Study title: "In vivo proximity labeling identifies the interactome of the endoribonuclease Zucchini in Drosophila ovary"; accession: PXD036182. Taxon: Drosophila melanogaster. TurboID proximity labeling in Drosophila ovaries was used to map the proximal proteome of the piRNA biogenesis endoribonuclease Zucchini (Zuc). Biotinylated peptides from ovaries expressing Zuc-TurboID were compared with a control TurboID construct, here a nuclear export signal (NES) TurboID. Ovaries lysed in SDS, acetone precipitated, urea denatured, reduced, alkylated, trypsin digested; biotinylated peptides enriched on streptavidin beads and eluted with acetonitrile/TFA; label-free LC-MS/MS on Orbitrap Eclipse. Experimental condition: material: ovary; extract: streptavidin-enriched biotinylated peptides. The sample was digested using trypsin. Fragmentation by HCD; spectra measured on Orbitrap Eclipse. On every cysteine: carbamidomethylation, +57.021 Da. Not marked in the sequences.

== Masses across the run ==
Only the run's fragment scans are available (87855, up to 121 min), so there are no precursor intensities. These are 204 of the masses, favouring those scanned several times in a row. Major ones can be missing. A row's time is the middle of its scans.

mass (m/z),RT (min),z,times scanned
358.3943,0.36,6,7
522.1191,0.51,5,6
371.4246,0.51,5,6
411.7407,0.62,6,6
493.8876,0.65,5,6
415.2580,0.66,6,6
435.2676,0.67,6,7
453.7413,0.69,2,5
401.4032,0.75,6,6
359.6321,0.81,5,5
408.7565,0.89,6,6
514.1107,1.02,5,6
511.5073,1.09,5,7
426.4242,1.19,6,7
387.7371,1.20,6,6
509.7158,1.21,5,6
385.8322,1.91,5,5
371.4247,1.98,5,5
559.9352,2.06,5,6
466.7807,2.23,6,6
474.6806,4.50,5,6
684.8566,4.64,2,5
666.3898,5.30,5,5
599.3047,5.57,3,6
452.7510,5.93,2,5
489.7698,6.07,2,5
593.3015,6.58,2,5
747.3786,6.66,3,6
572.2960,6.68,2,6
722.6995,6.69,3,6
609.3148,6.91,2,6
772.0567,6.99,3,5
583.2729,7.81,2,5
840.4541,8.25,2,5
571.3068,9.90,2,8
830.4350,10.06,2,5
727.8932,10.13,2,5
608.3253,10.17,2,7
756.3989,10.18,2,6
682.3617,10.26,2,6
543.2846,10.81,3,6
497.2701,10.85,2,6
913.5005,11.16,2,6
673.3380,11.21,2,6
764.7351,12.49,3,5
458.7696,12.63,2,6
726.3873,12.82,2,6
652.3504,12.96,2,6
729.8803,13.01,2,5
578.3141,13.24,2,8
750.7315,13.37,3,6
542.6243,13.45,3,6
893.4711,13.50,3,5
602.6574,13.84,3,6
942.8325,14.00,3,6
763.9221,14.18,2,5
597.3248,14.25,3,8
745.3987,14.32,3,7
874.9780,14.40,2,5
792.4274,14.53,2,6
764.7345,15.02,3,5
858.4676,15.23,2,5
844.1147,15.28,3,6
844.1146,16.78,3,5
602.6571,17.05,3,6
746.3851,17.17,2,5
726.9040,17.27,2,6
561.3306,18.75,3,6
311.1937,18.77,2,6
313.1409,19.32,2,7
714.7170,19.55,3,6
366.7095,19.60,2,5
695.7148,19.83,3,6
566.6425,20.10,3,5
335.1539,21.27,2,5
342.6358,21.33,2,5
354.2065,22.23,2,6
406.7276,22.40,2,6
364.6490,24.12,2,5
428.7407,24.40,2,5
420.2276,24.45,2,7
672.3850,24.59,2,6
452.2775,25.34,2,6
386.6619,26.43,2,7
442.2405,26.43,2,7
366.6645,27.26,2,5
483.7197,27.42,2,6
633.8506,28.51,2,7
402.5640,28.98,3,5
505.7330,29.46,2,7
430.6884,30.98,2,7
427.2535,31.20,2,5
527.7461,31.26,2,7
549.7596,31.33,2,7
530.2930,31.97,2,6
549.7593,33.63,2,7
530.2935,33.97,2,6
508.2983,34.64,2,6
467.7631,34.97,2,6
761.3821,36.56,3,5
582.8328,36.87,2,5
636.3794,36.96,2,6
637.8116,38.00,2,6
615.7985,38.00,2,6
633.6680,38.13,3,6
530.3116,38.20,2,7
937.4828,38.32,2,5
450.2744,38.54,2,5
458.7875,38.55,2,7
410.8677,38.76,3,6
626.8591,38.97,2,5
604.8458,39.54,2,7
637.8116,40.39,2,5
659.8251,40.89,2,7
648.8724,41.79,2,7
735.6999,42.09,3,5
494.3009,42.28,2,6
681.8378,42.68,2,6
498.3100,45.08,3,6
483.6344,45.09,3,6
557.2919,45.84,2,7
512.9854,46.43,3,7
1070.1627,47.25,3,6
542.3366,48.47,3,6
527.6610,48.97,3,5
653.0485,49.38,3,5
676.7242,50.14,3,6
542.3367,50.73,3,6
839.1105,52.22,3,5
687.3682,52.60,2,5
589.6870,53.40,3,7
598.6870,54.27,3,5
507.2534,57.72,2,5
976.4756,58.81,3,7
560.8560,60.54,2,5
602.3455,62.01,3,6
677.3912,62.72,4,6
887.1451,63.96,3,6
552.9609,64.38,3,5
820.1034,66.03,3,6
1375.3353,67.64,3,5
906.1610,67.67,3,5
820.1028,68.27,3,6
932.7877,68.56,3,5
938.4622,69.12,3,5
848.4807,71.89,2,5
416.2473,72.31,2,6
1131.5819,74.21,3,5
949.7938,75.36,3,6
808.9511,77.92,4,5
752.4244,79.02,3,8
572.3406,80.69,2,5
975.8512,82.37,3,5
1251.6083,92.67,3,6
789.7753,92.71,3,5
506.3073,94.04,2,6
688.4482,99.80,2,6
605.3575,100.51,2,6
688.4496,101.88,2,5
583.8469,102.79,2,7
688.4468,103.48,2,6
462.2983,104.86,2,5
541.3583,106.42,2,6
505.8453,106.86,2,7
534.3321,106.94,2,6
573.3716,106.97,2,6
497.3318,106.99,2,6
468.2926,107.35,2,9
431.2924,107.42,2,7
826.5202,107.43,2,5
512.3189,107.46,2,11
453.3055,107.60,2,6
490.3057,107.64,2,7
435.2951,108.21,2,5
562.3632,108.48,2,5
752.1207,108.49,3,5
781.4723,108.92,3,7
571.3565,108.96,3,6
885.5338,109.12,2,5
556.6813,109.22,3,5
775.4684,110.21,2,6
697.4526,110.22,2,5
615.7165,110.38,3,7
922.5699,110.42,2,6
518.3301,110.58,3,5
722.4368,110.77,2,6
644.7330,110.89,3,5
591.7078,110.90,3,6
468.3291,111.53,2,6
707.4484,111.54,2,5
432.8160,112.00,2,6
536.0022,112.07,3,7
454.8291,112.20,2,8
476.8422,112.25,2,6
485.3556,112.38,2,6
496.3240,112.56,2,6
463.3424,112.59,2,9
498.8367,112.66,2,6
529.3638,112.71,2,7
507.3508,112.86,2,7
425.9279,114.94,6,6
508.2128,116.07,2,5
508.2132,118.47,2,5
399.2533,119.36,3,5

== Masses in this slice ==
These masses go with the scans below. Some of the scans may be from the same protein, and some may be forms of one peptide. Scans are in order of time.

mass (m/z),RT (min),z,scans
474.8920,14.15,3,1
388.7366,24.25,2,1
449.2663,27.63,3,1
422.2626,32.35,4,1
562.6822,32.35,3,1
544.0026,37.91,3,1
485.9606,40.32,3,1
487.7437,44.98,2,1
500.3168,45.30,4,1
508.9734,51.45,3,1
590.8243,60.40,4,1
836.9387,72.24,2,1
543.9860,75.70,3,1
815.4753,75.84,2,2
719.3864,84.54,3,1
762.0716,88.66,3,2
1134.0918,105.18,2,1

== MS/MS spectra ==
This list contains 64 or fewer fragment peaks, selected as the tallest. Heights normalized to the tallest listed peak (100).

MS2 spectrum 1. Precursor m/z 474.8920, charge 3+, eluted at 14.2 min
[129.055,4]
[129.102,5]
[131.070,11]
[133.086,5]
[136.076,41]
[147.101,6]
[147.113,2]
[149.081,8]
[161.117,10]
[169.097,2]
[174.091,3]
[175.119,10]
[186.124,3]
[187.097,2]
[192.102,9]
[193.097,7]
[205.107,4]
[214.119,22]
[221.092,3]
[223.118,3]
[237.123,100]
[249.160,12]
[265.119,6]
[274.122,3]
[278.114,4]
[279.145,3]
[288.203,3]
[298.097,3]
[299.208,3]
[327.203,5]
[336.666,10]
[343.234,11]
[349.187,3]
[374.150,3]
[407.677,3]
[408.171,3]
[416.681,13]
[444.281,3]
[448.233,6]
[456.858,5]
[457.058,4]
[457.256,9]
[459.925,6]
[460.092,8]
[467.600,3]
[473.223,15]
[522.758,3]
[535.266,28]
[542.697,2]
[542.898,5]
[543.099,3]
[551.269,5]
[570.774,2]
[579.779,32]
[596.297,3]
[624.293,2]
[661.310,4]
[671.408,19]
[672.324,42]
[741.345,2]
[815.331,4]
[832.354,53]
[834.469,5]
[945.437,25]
Suggested sequence: TYGGVLCHSCLR, probability 0.99
From: Large ribosomal subunit protein eL34 (RpL34b, Q9VHE5)
What each peak is: 136.076 -> imm Y | 175.119 -> y_1 | 193.097 -> int(YG-CO) | 214.119 -> int(GGV) | 221.092 -> int(YG) | 237.123 -> a_2 | 265.119 -> b_2 | 274.122 -> int(LC) | 278.114 -> int(YGG) | 288.203 -> y_2 | 298.097 -> int(CH) | 327.203 -> int(GGVL) | 336.666 -> y_5++ | 407.677 -> y_6-H2O++ | 408.171 -> y_6-NH3++ | 416.681 -> y_6++ | 448.233 -> y_3 | 473.223 -> y_7++ | 522.758 -> y_8++ | 535.266 -> y_4 | 551.269 -> y_9++ | 570.774 -> y_10-H2O++ | 579.779 -> y_10++ | 661.310 -> y_11++ | 672.324 -> y_5 | 815.331 -> y_6-NH3 | 832.354 -> y_6 | 945.437 -> y_7

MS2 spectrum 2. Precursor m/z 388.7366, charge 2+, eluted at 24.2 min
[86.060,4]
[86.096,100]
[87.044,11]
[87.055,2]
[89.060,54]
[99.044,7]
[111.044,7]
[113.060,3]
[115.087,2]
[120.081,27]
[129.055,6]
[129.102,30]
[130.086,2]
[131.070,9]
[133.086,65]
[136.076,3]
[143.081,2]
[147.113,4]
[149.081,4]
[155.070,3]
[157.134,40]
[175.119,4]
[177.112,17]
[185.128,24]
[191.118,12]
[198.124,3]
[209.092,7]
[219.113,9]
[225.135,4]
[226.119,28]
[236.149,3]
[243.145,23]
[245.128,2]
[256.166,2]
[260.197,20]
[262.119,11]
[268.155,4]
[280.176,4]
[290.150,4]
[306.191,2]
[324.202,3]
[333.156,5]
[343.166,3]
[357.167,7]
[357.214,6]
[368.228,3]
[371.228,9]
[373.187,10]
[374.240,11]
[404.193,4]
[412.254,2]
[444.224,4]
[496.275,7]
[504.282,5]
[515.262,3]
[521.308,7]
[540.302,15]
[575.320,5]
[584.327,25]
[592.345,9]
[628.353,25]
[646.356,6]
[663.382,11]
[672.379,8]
Suggested sequence: IAAFNKI, probability 0.98
From: Probable elongation factor 1-delta (eEF1delta, Q9VL18) (or a close relative)
What each peak is: 86.096 -> imm L/I | 87.055 -> imm N | 120.081 -> imm F | 157.134 -> a_2 | 185.128 -> b_2 | 256.166 -> b_3 | 260.197 -> y_2 | 290.150 -> int(AAF) | 333.156 -> int(AFN) | 357.214 -> y_3-NH3 | 374.240 -> y_3 | 404.193 -> int(AAFN) | 504.282 -> y_4-NH3 | 521.308 -> y_4 | 575.320 -> y_5-NH3 | 592.345 -> y_5 | 646.356 -> y_6-NH3 | 663.382 -> y_6

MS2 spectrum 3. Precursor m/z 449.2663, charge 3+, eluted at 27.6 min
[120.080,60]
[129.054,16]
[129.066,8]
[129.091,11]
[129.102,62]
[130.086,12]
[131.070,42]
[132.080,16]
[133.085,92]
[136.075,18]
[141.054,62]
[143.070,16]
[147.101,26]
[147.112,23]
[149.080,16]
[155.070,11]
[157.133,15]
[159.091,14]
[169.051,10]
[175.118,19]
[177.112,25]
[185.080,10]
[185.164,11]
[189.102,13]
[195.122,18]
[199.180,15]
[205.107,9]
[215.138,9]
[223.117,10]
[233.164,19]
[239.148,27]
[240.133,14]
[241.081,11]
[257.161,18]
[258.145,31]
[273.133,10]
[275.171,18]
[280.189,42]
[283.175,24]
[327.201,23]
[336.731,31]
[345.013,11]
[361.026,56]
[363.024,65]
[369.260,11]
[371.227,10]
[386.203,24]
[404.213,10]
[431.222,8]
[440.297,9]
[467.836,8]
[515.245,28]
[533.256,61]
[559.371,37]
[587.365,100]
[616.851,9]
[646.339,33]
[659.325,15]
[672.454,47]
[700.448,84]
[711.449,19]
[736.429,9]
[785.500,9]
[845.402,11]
Suggested sequence: IVRAFLIEEQK, probability 0.99
From: Large ribosomal subunit protein eL34 (RpL34b, Q9VHE5)
What each peak is: 120.080 -> imm F | 129.102 -> y_1-H2O | 130.086 -> y_1-NH3 | 147.112 -> y_1 | 185.164 -> a_2 | 257.161 -> y_2-H2O | 258.145 -> y_2-NH3 | 275.171 -> y_2 | 369.260 -> b_3 | 386.203 -> y_3-H2O | 404.213 -> y_3 | 440.297 -> b_4 | 515.245 -> y_4-H2O | 533.256 -> y_4 | 559.371 -> a_5 | 587.365 -> b_5 | 616.851 -> y_10++ | 646.339 -> y_5 | 672.454 -> a_6 | 700.448 -> b_6

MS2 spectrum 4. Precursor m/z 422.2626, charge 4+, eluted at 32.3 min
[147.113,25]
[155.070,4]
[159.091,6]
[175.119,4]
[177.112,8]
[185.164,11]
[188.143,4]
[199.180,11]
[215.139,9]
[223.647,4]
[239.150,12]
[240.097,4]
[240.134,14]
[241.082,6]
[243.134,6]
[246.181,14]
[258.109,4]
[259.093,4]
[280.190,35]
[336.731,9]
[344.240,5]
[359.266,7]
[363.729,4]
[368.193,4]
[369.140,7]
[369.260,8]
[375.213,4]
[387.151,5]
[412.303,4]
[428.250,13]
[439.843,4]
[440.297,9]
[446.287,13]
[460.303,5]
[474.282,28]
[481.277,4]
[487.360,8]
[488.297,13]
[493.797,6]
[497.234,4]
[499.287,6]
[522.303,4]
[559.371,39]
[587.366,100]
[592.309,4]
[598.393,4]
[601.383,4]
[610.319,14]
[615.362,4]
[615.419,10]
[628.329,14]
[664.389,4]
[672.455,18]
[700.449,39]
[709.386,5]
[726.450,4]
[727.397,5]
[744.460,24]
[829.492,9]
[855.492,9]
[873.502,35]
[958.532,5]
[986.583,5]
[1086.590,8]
Compared with scan 3, this peptide measures about 340.24 Da heavier. Shared peaks include that scan's b_3, b_4, b_5, b_6 and y_1. Moved by the same mass: that scan's y_2 to 615.419 (y_5 here), y_3 to 744.460 (y_6 here), y_4 to 873.502 (y_7 here), y_5 to 986.583 (y_8 here).
Suggested sequence: IVRAFLIEEQKIVK, probability 0.99
From: Large ribosomal subunit protein eL34 (RpL34b, Q9VHE5)
What each peak is: 147.113 -> y_1 | 185.164 -> a_2 | 215.139 -> int(IE-CO) | 240.097 -> int(EQ-H2O) | 241.082 -> int(EE-H2O) | 243.134 -> int(IE) | 246.181 -> y_2 | 258.109 -> int(EQ) | 259.093 -> int(EE) | 359.266 -> y_3 | 363.729 -> y_6-H2O++ | 369.140 -> int(EEQ-H2O) | 369.260 -> b_3 | 375.213 -> int(RAF) | 387.151 -> int(EEQ) | 412.303 -> a_4 | 428.250 -> y_7-H2O++ | 440.297 -> b_4 | 474.282 -> int(VRAF) | 487.360 -> y_4 | 488.297 -> int(RAFL) | 493.797 -> y_8++ | 499.287 -> int(EQKI) | 559.371 -> a_5 | 587.366 -> b_5 | 598.393 -> y_5-NH3 | 615.362 -> y_10-NH3++ | 615.419 -> y_5 | 664.389 -> b_11++ | 672.455 -> a_6 | 700.449 -> b_6 | 726.450 -> y_6-H2O | 744.460 -> y_6 | 855.492 -> y_7-H2O | 873.502 -> y_7 | 986.583 -> y_8

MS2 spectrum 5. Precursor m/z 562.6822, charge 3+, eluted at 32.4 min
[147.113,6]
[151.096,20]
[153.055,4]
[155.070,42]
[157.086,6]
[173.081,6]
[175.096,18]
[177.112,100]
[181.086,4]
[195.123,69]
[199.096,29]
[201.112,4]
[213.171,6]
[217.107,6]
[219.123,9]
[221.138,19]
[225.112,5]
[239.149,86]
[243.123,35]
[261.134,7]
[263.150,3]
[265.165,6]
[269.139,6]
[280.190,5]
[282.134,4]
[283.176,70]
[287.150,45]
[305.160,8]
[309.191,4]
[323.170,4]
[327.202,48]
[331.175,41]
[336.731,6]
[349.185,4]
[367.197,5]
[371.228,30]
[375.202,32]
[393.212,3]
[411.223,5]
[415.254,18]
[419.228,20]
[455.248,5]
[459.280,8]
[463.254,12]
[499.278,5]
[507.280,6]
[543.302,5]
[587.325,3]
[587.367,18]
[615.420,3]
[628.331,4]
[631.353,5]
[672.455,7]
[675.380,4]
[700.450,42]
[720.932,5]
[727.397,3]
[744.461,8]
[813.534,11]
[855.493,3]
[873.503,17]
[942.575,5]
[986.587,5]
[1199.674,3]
The same neutral mass as scan 4, in a different charge state and at about the same time. Recurring here: that scan's b_5, b_6, y_1, y_5, y_6, y_7 and y_8.
Suggested sequence: IVRAFLIEEQKIVK, probability 0.90
From: Large ribosomal subunit protein eL34 (RpL34b, Q9VHE5)
What each peak is: 147.113 -> y_1 | 587.367 -> b_5 | 615.420 -> y_5 | 672.455 -> a_6 | 700.450 -> b_6 | 720.932 -> b_12++ | 744.461 -> y_6 | 813.534 -> b_7 | 855.493 -> y_7-H2O | 873.503 -> y_7 | 942.575 -> b_8 | 986.587 -> y_8 | 1199.674 -> b_10

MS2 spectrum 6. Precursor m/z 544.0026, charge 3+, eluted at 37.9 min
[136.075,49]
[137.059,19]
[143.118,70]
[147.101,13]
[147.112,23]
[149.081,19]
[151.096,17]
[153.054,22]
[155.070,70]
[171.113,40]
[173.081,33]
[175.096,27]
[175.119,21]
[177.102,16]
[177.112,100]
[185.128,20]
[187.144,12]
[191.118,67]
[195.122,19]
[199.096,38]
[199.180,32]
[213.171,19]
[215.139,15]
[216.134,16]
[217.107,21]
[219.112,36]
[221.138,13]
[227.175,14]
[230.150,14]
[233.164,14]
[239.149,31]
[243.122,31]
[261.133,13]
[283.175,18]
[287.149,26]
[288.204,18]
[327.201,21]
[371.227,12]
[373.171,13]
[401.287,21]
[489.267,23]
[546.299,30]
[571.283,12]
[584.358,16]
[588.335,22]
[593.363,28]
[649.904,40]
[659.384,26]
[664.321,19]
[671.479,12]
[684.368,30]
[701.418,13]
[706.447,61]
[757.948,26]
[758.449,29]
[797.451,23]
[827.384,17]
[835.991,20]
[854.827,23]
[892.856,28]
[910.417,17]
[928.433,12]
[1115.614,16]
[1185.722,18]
Suggested sequence: AFLIEEQKIVKALK, probability 0.90
From: Large ribosomal subunit protein eL34 (RpL34b, Q9VHE5)
What each peak is: 147.112 -> y_1 | 191.118 -> a_2 | 219.112 -> b_2 | 584.358 -> y_10-H2O++ | 593.363 -> y_10++ | 649.904 -> y_11++ | 671.479 -> y_6 | 706.447 -> y_12++ | 1185.722 -> y_10

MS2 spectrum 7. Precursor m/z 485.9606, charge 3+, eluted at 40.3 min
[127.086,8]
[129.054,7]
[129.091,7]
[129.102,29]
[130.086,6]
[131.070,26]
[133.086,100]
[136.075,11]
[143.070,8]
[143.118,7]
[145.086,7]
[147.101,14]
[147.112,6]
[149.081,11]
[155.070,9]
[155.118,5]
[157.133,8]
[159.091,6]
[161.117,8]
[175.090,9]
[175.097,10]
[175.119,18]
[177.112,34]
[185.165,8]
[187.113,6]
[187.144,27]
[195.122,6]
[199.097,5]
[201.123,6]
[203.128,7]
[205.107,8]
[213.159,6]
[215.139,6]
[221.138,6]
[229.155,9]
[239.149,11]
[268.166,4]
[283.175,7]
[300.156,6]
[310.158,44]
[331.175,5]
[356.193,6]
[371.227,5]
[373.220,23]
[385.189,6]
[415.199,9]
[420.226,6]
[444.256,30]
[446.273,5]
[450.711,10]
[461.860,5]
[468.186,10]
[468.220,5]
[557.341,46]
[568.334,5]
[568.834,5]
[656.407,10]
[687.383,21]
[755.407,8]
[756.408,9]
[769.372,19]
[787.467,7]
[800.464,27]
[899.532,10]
Suggested sequence: KQYPLGLVLAPTR, probability 0.99
From: ATP-dependent RNA helicase bel (bel, Q9VHP0)
What each peak is: 136.075 -> imm Y | 175.119 -> y_1 | 187.113 -> y_3++ | 239.149 -> b_2-H2O | 268.166 -> int(PLG) | 356.193 -> y_3-NH3 | 373.220 -> y_3 | 420.226 -> b_3 | 444.256 -> y_4 | 557.341 -> y_5 | 656.407 -> y_6 | 687.383 -> b_6 | 800.464 -> b_7 | 899.532 -> b_8

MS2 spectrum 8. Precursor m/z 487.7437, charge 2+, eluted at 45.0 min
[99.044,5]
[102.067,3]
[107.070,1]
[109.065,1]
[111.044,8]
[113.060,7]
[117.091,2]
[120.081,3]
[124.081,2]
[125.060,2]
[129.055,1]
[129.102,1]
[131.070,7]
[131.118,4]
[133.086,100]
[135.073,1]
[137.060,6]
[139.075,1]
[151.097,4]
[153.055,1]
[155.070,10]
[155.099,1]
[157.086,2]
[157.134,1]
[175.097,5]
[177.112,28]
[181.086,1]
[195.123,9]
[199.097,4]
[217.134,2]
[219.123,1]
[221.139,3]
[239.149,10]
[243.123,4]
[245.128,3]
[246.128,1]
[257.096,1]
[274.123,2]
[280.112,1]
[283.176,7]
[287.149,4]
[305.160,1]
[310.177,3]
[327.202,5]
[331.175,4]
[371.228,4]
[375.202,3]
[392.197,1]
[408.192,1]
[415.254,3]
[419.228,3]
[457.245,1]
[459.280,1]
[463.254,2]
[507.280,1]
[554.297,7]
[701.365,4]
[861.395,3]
Suggested sequence: LCFPFYK, probability 0.90
From: LD25575p (P58IPK, Q9VHA8)
What each peak is: 120.081 -> imm F | 129.102 -> y_1-H2O | 246.128 -> a_2 | 274.123 -> b_2 | 310.177 -> y_2 | 457.245 -> y_3 | 554.297 -> y_4 | 701.365 -> y_5 | 861.395 -> y_6

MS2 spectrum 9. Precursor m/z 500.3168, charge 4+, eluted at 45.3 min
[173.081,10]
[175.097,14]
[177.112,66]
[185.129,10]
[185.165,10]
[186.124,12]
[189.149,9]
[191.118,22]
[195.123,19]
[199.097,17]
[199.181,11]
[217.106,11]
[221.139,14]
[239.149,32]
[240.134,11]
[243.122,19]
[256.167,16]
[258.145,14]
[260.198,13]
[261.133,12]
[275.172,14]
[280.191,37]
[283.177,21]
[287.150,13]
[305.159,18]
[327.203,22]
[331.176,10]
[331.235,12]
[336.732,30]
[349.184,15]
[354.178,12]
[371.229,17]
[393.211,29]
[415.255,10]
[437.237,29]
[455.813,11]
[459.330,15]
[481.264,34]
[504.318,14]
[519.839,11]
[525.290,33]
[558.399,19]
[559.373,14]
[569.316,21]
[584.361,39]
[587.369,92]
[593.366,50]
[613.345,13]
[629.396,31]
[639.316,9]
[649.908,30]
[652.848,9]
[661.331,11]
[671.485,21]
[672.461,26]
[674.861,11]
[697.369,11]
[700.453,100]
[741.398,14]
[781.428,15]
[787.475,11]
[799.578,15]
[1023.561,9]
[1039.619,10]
Against scan 5, this peptide measures about 312.21 Da heavier. Shared peaks include scan 5's b_5 and b_6. Shifted by that mass: scan 5's y_1 to 459.330 (y_4 here).
Suggested sequence: IVRAFLIEEQKIVKALK, probability 0.99
From: Large ribosomal subunit protein eL34 (RpL34b, Q9VHE5)
What each peak is: 185.165 -> a_2 | 260.198 -> y_2 | 331.235 -> y_3 | 455.813 -> y_8-NH3++ | 459.330 -> y_4 | 519.839 -> y_9-H2O++ | 558.399 -> y_5 | 559.373 -> a_5 | 584.361 -> y_10-H2O++ | 587.369 -> b_5 | 593.366 -> y_10++ | 649.908 -> y_11++ | 671.485 -> y_6 | 672.461 -> a_6 | 700.453 -> b_6 | 799.578 -> y_7

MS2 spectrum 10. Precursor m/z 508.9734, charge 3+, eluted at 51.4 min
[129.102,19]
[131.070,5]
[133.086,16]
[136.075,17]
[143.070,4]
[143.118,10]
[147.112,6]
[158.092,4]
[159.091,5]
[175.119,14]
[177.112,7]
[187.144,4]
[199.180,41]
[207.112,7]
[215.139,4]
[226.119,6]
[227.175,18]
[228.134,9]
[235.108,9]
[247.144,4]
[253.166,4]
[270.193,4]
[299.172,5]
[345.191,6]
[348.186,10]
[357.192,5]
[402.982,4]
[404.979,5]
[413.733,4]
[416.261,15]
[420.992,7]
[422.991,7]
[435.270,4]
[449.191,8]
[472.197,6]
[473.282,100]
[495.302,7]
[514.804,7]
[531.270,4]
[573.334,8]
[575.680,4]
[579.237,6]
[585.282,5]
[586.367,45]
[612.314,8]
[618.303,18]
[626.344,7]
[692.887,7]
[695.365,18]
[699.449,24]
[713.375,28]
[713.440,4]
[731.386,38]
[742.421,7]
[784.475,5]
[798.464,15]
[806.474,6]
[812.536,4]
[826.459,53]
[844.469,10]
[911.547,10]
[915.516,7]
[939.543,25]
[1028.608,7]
Suggested sequence: LRPQMSILLGGLAR, probability 0.99
From: RE23670p (Dmel\CG10914, Q8SZ15)
What each peak is: 158.092 -> y_1-NH3 | 175.119 -> y_1 | 199.180 -> int(IL-CO) | 226.119 -> int(PQ) | 227.175 -> int(IL) | 228.134 -> int(LGG) | 253.166 -> b_2-NH3 | 270.193 -> b_2 | 299.172 -> int(GGLA) | 348.186 -> b_6-H2O++ | 357.192 -> b_6++ | 413.733 -> b_7++ | 416.261 -> y_4 | 473.282 -> y_5 | 495.302 -> b_4 | 586.367 -> y_6 | 626.344 -> b_5 | 695.365 -> b_6-H2O | 699.449 -> y_7 | 713.375 -> b_6 | 798.464 -> a_7 | 812.536 -> y_8 | 826.459 -> b_7 | 911.547 -> a_8 | 939.543 -> b_8
Apparently also in the isolation window: YAVGAAATILKVDQIIMAKRAGGPK, charge 5, m/z 509.30; its peaks: 147.112 -> y_1 | 235.108 -> b_2 | 713.440 -> y_7 | 784.475 -> y_8 | 915.516 -> y_9 | 1028.608 -> y_10

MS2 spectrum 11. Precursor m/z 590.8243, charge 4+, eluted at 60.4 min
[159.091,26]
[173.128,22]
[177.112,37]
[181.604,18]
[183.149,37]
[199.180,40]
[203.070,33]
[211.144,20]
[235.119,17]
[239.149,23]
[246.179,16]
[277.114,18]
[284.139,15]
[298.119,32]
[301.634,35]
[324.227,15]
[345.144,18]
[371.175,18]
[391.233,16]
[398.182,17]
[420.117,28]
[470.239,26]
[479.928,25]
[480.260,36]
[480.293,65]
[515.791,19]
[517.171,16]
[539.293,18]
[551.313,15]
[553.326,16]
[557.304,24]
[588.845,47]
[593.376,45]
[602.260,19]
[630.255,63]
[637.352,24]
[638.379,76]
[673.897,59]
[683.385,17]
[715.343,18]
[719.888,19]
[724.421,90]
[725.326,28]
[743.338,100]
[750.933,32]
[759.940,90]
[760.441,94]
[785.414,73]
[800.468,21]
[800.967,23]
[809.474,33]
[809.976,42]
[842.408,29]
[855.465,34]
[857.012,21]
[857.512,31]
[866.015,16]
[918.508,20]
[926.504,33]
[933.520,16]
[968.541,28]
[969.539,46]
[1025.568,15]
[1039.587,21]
Suggested sequence: SGDCPILVATAVAARGLDIPHVK, probability 0.99
From: ATP-dependent RNA helicase bel (bel, Q9VHP0)
What each peak is: 183.149 -> int(PI-CO) | 211.144 -> int(PI) | 235.119 -> int(PH) | 246.179 -> y_2 | 324.227 -> int(PIL) | 371.175 -> int(CPI) | 420.117 -> b_4 | 480.293 -> y_4 | 517.171 -> b_5 | 553.326 -> y_10++ | 588.845 -> y_11++ | 593.376 -> y_5 | 602.260 -> a_6 | 630.255 -> b_6 | 638.379 -> y_12++ | 673.897 -> y_13++ | 715.343 -> a_7 | 724.421 -> y_14++ | 725.326 -> b_7-H2O | 743.338 -> b_7 | 750.933 -> y_15-H2O++ | 759.940 -> y_15++ | 760.441 -> y_15++ isotope | 800.468 -> y_16-H2O++ | 800.967 -> y_16-NH3++ | 809.474 -> y_16++ | 809.976 -> y_16++ isotope | 842.408 -> b_8 | 857.012 -> y_17-H2O++ | 857.512 -> y_17-H2O++ isotope | 866.015 -> y_17++

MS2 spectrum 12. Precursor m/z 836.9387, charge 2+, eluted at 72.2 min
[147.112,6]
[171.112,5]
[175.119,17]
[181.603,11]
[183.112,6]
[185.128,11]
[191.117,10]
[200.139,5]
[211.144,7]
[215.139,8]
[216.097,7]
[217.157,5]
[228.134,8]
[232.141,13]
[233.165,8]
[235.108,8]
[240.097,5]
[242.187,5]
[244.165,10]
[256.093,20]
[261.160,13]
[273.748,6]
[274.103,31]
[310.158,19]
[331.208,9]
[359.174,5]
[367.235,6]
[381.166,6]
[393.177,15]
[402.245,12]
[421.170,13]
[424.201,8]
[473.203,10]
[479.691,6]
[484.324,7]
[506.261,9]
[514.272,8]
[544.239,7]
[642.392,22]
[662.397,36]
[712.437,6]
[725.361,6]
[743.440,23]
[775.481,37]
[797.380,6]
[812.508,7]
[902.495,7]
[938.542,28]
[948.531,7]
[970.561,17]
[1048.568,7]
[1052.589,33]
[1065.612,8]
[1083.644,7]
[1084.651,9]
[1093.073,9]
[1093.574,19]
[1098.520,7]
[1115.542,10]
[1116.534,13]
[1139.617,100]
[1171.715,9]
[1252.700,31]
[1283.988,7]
Suggested sequence: ASDFLSNYIFLAVGR, probability 0.99
From: ATP-dependent RNA helicase bel (bel, Q9VHP0)
What each peak is: 171.112 -> int(AV) | 175.119 -> y_1 | 185.128 -> int(LA) | 228.134 -> int(AVG) | 232.141 -> y_2 | 233.165 -> int(FL-CO) | 256.093 -> b_3-H2O | 261.160 -> int(FL) | 274.103 -> b_3 | 331.208 -> y_3 | 393.177 -> a_4 | 402.245 -> y_4 | 421.170 -> b_4 | 662.397 -> y_6 | 775.481 -> y_7 | 938.542 -> y_8 | 1052.589 -> y_9 | 1139.617 -> y_10 | 1252.700 -> y_11

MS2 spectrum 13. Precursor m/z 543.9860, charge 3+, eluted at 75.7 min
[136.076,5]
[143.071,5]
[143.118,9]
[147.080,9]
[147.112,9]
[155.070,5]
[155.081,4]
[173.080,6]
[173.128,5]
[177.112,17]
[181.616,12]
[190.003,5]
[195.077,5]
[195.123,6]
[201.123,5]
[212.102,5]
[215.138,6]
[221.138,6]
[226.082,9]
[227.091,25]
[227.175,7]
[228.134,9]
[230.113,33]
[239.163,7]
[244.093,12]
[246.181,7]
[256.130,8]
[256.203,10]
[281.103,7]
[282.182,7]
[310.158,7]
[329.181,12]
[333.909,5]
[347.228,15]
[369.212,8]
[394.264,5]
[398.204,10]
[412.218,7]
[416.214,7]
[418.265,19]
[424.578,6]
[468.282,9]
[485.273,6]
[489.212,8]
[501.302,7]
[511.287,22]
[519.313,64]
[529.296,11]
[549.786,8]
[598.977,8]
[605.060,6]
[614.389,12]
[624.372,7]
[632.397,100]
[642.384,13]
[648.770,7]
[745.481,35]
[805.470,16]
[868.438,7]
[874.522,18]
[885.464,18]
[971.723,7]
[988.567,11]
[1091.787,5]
Suggested sequence: TQVSLLNELLTATVK, probability 0.99
From: Probable elongation factor 1-delta (eEF1delta, Q9VL18)
What each peak is: 147.112 -> y_1 | 201.123 -> y_4-NH3++ | 212.102 -> b_2-H2O | 215.138 -> int(LT) | 226.082 -> int(NE-H2O) | 227.175 -> int(LL) | 228.134 -> int(QV) | 230.113 -> b_2 | 244.093 -> int(NE) | 246.181 -> y_2 | 329.181 -> b_3 | 347.228 -> y_3 | 398.204 -> b_4-H2O | 416.214 -> b_4 | 418.265 -> y_4 | 501.302 -> y_5-H2O | 511.287 -> b_5-H2O | 519.313 -> y_5 | 529.296 -> b_5 | 614.389 -> y_6-H2O | 624.372 -> b_6-H2O | 632.397 -> y_6 | 642.384 -> b_6 | 745.481 -> y_7 | 868.438 -> b_8-NH3 | 874.522 -> y_8 | 885.464 -> b_8 | 988.567 -> y_9

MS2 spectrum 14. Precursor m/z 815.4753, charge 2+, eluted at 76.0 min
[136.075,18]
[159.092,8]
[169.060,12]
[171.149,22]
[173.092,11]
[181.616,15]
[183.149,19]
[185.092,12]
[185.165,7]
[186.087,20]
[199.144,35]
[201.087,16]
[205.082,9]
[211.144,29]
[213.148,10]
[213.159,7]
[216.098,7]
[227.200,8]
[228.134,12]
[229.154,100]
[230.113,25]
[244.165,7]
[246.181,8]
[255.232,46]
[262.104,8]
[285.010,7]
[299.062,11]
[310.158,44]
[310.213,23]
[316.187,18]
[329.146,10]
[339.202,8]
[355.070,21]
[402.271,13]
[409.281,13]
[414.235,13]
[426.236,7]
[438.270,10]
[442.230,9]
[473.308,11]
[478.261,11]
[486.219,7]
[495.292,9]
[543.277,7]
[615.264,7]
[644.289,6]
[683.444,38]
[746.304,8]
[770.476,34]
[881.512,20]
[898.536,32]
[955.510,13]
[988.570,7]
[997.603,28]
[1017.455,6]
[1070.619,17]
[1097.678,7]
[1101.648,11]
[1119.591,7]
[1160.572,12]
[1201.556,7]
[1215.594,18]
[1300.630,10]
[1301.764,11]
Same neutral mass as scan 13, at another charge and at about the same time. The peaks in common include scan 13's b_2, y_2 and y_9.
Suggested sequence: TQVSLLNELLTATVK, probability 0.90
From: Probable elongation factor 1-delta (eEF1delta, Q9VL18)
What each peak is: 229.154 -> y_2-NH3 | 230.113 -> b_2 | 246.181 -> y_2 | 988.570 -> y_9 | 1101.648 -> y_10 | 1301.764 -> y_12

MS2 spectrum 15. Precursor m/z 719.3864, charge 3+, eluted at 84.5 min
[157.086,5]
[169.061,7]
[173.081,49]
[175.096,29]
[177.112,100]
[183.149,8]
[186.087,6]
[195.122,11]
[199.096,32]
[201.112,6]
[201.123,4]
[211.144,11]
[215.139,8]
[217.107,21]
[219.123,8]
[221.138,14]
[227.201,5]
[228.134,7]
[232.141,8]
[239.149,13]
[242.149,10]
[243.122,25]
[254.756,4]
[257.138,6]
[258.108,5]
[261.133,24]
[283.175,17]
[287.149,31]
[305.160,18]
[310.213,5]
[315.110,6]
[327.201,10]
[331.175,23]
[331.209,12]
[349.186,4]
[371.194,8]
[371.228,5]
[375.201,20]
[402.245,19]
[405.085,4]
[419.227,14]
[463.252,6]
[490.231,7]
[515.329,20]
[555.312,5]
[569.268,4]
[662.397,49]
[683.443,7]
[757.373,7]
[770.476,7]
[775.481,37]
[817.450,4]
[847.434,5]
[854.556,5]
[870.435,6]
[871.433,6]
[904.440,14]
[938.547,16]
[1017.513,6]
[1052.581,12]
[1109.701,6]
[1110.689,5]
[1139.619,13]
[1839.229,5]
Relative to scan 12, the neutral mass is about 483.27 Da heavier. Recurring here: that scan's y_2, y_3, y_4, y_6, y_7, y_8, y_9 and y_10. Moved by the same mass: scan 12's b_3 to 757.373 (b_7 here), b_4 to 904.440 (b_8 here).
Suggested sequence: IQELASDFLSNYIFLAVGR, probability 0.99
From: ATP-dependent RNA helicase bel (bel, Q9VHP0)
What each peak is: 228.134 -> int(AVG) | 232.141 -> y_2 | 242.149 -> b_2 | 331.209 -> y_3 | 371.194 -> b_3 | 402.245 -> y_4 | 515.329 -> y_5 | 555.312 -> b_5 | 662.397 -> y_6 | 757.373 -> b_7 | 775.481 -> y_7 | 904.440 -> b_8 | 938.547 -> y_8 | 1052.581 -> y_9 | 1139.619 -> y_10

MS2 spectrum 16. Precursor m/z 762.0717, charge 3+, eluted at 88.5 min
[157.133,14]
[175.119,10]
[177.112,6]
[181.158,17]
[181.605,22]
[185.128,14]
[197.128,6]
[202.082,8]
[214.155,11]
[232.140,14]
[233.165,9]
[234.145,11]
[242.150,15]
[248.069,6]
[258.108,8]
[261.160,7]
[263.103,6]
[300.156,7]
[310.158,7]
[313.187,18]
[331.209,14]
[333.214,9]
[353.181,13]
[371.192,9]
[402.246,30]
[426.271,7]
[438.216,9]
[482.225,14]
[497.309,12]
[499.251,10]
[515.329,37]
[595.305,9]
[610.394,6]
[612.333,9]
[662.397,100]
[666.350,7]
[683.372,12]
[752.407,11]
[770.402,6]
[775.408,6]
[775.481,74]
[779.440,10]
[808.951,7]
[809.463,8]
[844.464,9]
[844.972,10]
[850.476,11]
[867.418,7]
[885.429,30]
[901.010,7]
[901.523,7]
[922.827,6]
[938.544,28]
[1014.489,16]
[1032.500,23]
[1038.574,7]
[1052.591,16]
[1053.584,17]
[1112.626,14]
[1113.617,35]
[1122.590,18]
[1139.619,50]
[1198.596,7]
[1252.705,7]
Compared with scan 15, the neutral mass is about 128.06 Da heavier. Recurring here: that scan's y_3, y_4, y_5, y_6, y_7, y_8, y_9 and y_10. Moved by the same mass: that scan's b_3 to 499.251 (b_4 here), b_5 to 683.372 (b_6 here), b_7 to 885.429 (b_8 here), b_8 to 1032.500 (b_9 here).
Suggested sequence: QIQELASDFLSNYIFLAVGR, probability 0.99
From: ATP-dependent RNA helicase bel (bel, Q9VHP0)
What each peak is: 175.119 -> y_1 | 202.082 -> int(SN) | 214.155 -> a_2 | 232.140 -> y_2 | 233.165 -> int(FL-CO) | 242.150 -> b_2 | 258.108 -> int(QE) | 261.160 -> int(FL) | 263.103 -> int(DF) | 331.209 -> y_3 | 353.181 -> b_3-NH3 | 371.192 -> int(IQE) | 402.246 -> y_4 | 482.225 -> b_4-NH3 | 499.251 -> b_4 | 515.329 -> y_5 | 595.305 -> b_5-NH3 | 612.333 -> b_5 | 662.397 -> y_6 | 666.350 -> b_6-NH3 | 683.372 -> b_6 | 770.402 -> b_7 | 775.481 -> y_7 | 867.418 -> b_8-H2O | 885.429 -> b_8 | 938.544 -> y_8 | 1014.489 -> b_9-H2O | 1032.500 -> b_9 | 1052.591 -> y_9 | 1122.590 -> y_10-NH3 | 1139.619 -> y_10 | 1252.705 -> y_11
Apparently also in the isolation window: AIQLAISCLSSVLAIDFKPNGIEIGVVSK, charge 4, m/z 761.43; its peaks: 185.128 -> b_2 | 234.145 -> y_2 | 313.187 -> b_3 | 333.214 -> y_3 | 426.271 -> b_4 | 497.309 -> b_5 | 610.394 -> b_6 | 1112.626 -> y_11

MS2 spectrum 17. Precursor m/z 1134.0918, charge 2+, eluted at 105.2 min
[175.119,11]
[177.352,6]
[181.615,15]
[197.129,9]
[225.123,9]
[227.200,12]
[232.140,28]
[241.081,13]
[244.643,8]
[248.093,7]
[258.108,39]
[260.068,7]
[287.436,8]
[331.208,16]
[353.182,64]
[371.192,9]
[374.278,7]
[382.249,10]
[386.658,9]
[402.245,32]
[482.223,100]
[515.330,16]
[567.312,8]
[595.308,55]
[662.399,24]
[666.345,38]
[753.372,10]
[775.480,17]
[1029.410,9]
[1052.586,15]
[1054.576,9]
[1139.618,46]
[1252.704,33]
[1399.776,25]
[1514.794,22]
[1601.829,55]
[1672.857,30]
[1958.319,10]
Relative to scan 16, the neutral mass is about 17.02 Da lighter. Recurring here: scan 16's y_3, y_4, y_5, y_6, y_7, y_9, y_10 and y_11. Moved by the same mass: scan 16's b_2 to 225.123, b_4 to 482.223, b_5 to 595.308, b_6 to 666.345, b_7 to 753.372.
Suggested sequence: (pyro)-QIQELASDFLSNYIFLAVGR, probability 0.99
From: ATP-dependent RNA helicase bel (bel, Q9VHP0)
What each peak is: 175.119 -> y_1 | 197.129 -> a_2 | 225.123 -> b_2 | 232.140 -> y_2 | 258.108 -> int(QE) | 331.208 -> y_3 | 353.182 -> b_3 | 371.192 -> int(IQE) | 402.245 -> y_4 | 482.223 -> b_4 | 515.330 -> y_5 | 567.312 -> a_5 | 595.308 -> b_5 | 662.399 -> y_6 | 666.345 -> b_6 | 753.372 -> b_7 | 775.480 -> y_7 | 1052.586 -> y_9 | 1139.618 -> y_10 | 1252.704 -> y_11 | 1399.776 -> y_12 | 1514.794 -> y_13 | 1601.829 -> y_14 | 1672.857 -> y_15

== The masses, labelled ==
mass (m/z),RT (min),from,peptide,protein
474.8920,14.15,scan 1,TYGGVLCHSCLR,RpL34b
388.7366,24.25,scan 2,IAAFNKI,eEF1delta (or a close relative)
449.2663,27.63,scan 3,IVRAFLIEEQK,RpL34b
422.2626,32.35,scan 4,IVRAFLIEEQKIVK,RpL34b
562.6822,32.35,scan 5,IVRAFLIEEQKIVK,RpL34b
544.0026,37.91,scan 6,AFLIEEQKIVKALK,RpL34b
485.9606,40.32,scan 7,KQYPLGLVLAPTR,bel
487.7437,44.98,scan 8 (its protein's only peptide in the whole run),LCFPFYK,P58IPK (rests on one peptide)
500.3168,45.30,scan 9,IVRAFLIEEQKIVKALK,RpL34b
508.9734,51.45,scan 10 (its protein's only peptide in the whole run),LRPQMSILLGGLAR,RE23670p (Q8SZ15) (rests on one peptide)
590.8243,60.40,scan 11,SGDCPILVATAVAARGLDIPHVK,bel
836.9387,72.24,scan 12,ASDFLSNYIFLAVGR,bel
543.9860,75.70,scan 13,TQVSLLNELLTATVK,eEF1delta
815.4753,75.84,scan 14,TQVSLLNELLTATVK,eEF1delta
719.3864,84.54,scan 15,IQELASDFLSNYIFLAVGR,bel
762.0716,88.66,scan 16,QIQELASDFLSNYIFLAVGR,bel
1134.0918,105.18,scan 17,(pyro)-QIQELASDFLSNYIFLAVGR,bel

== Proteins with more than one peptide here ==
- Scans 1, 3, 4, 5, 6 and 9: 5 peptides of Large ribosomal subunit protein eL34 (RpL34b, Q9VHE5). These scans cover residues 75-86 and 89-105 of its 168 residues.
- Scans 2, 13 and 14: 2 peptides of Probable elongation factor 1-delta (eEF1delta, Q9VL18). These scans cover residues 86-100 and 250-256 of its 256 residues. 1 of the peptides could also come from a close relative.
- Scans 7, 11, 12, 15, 16 and 17: 5 peptides of ATP-dependent RNA helicase bel (bel, Q9VHP0). These scans cover residues 376-388, 500-519 and 607-629 of its 798 residues.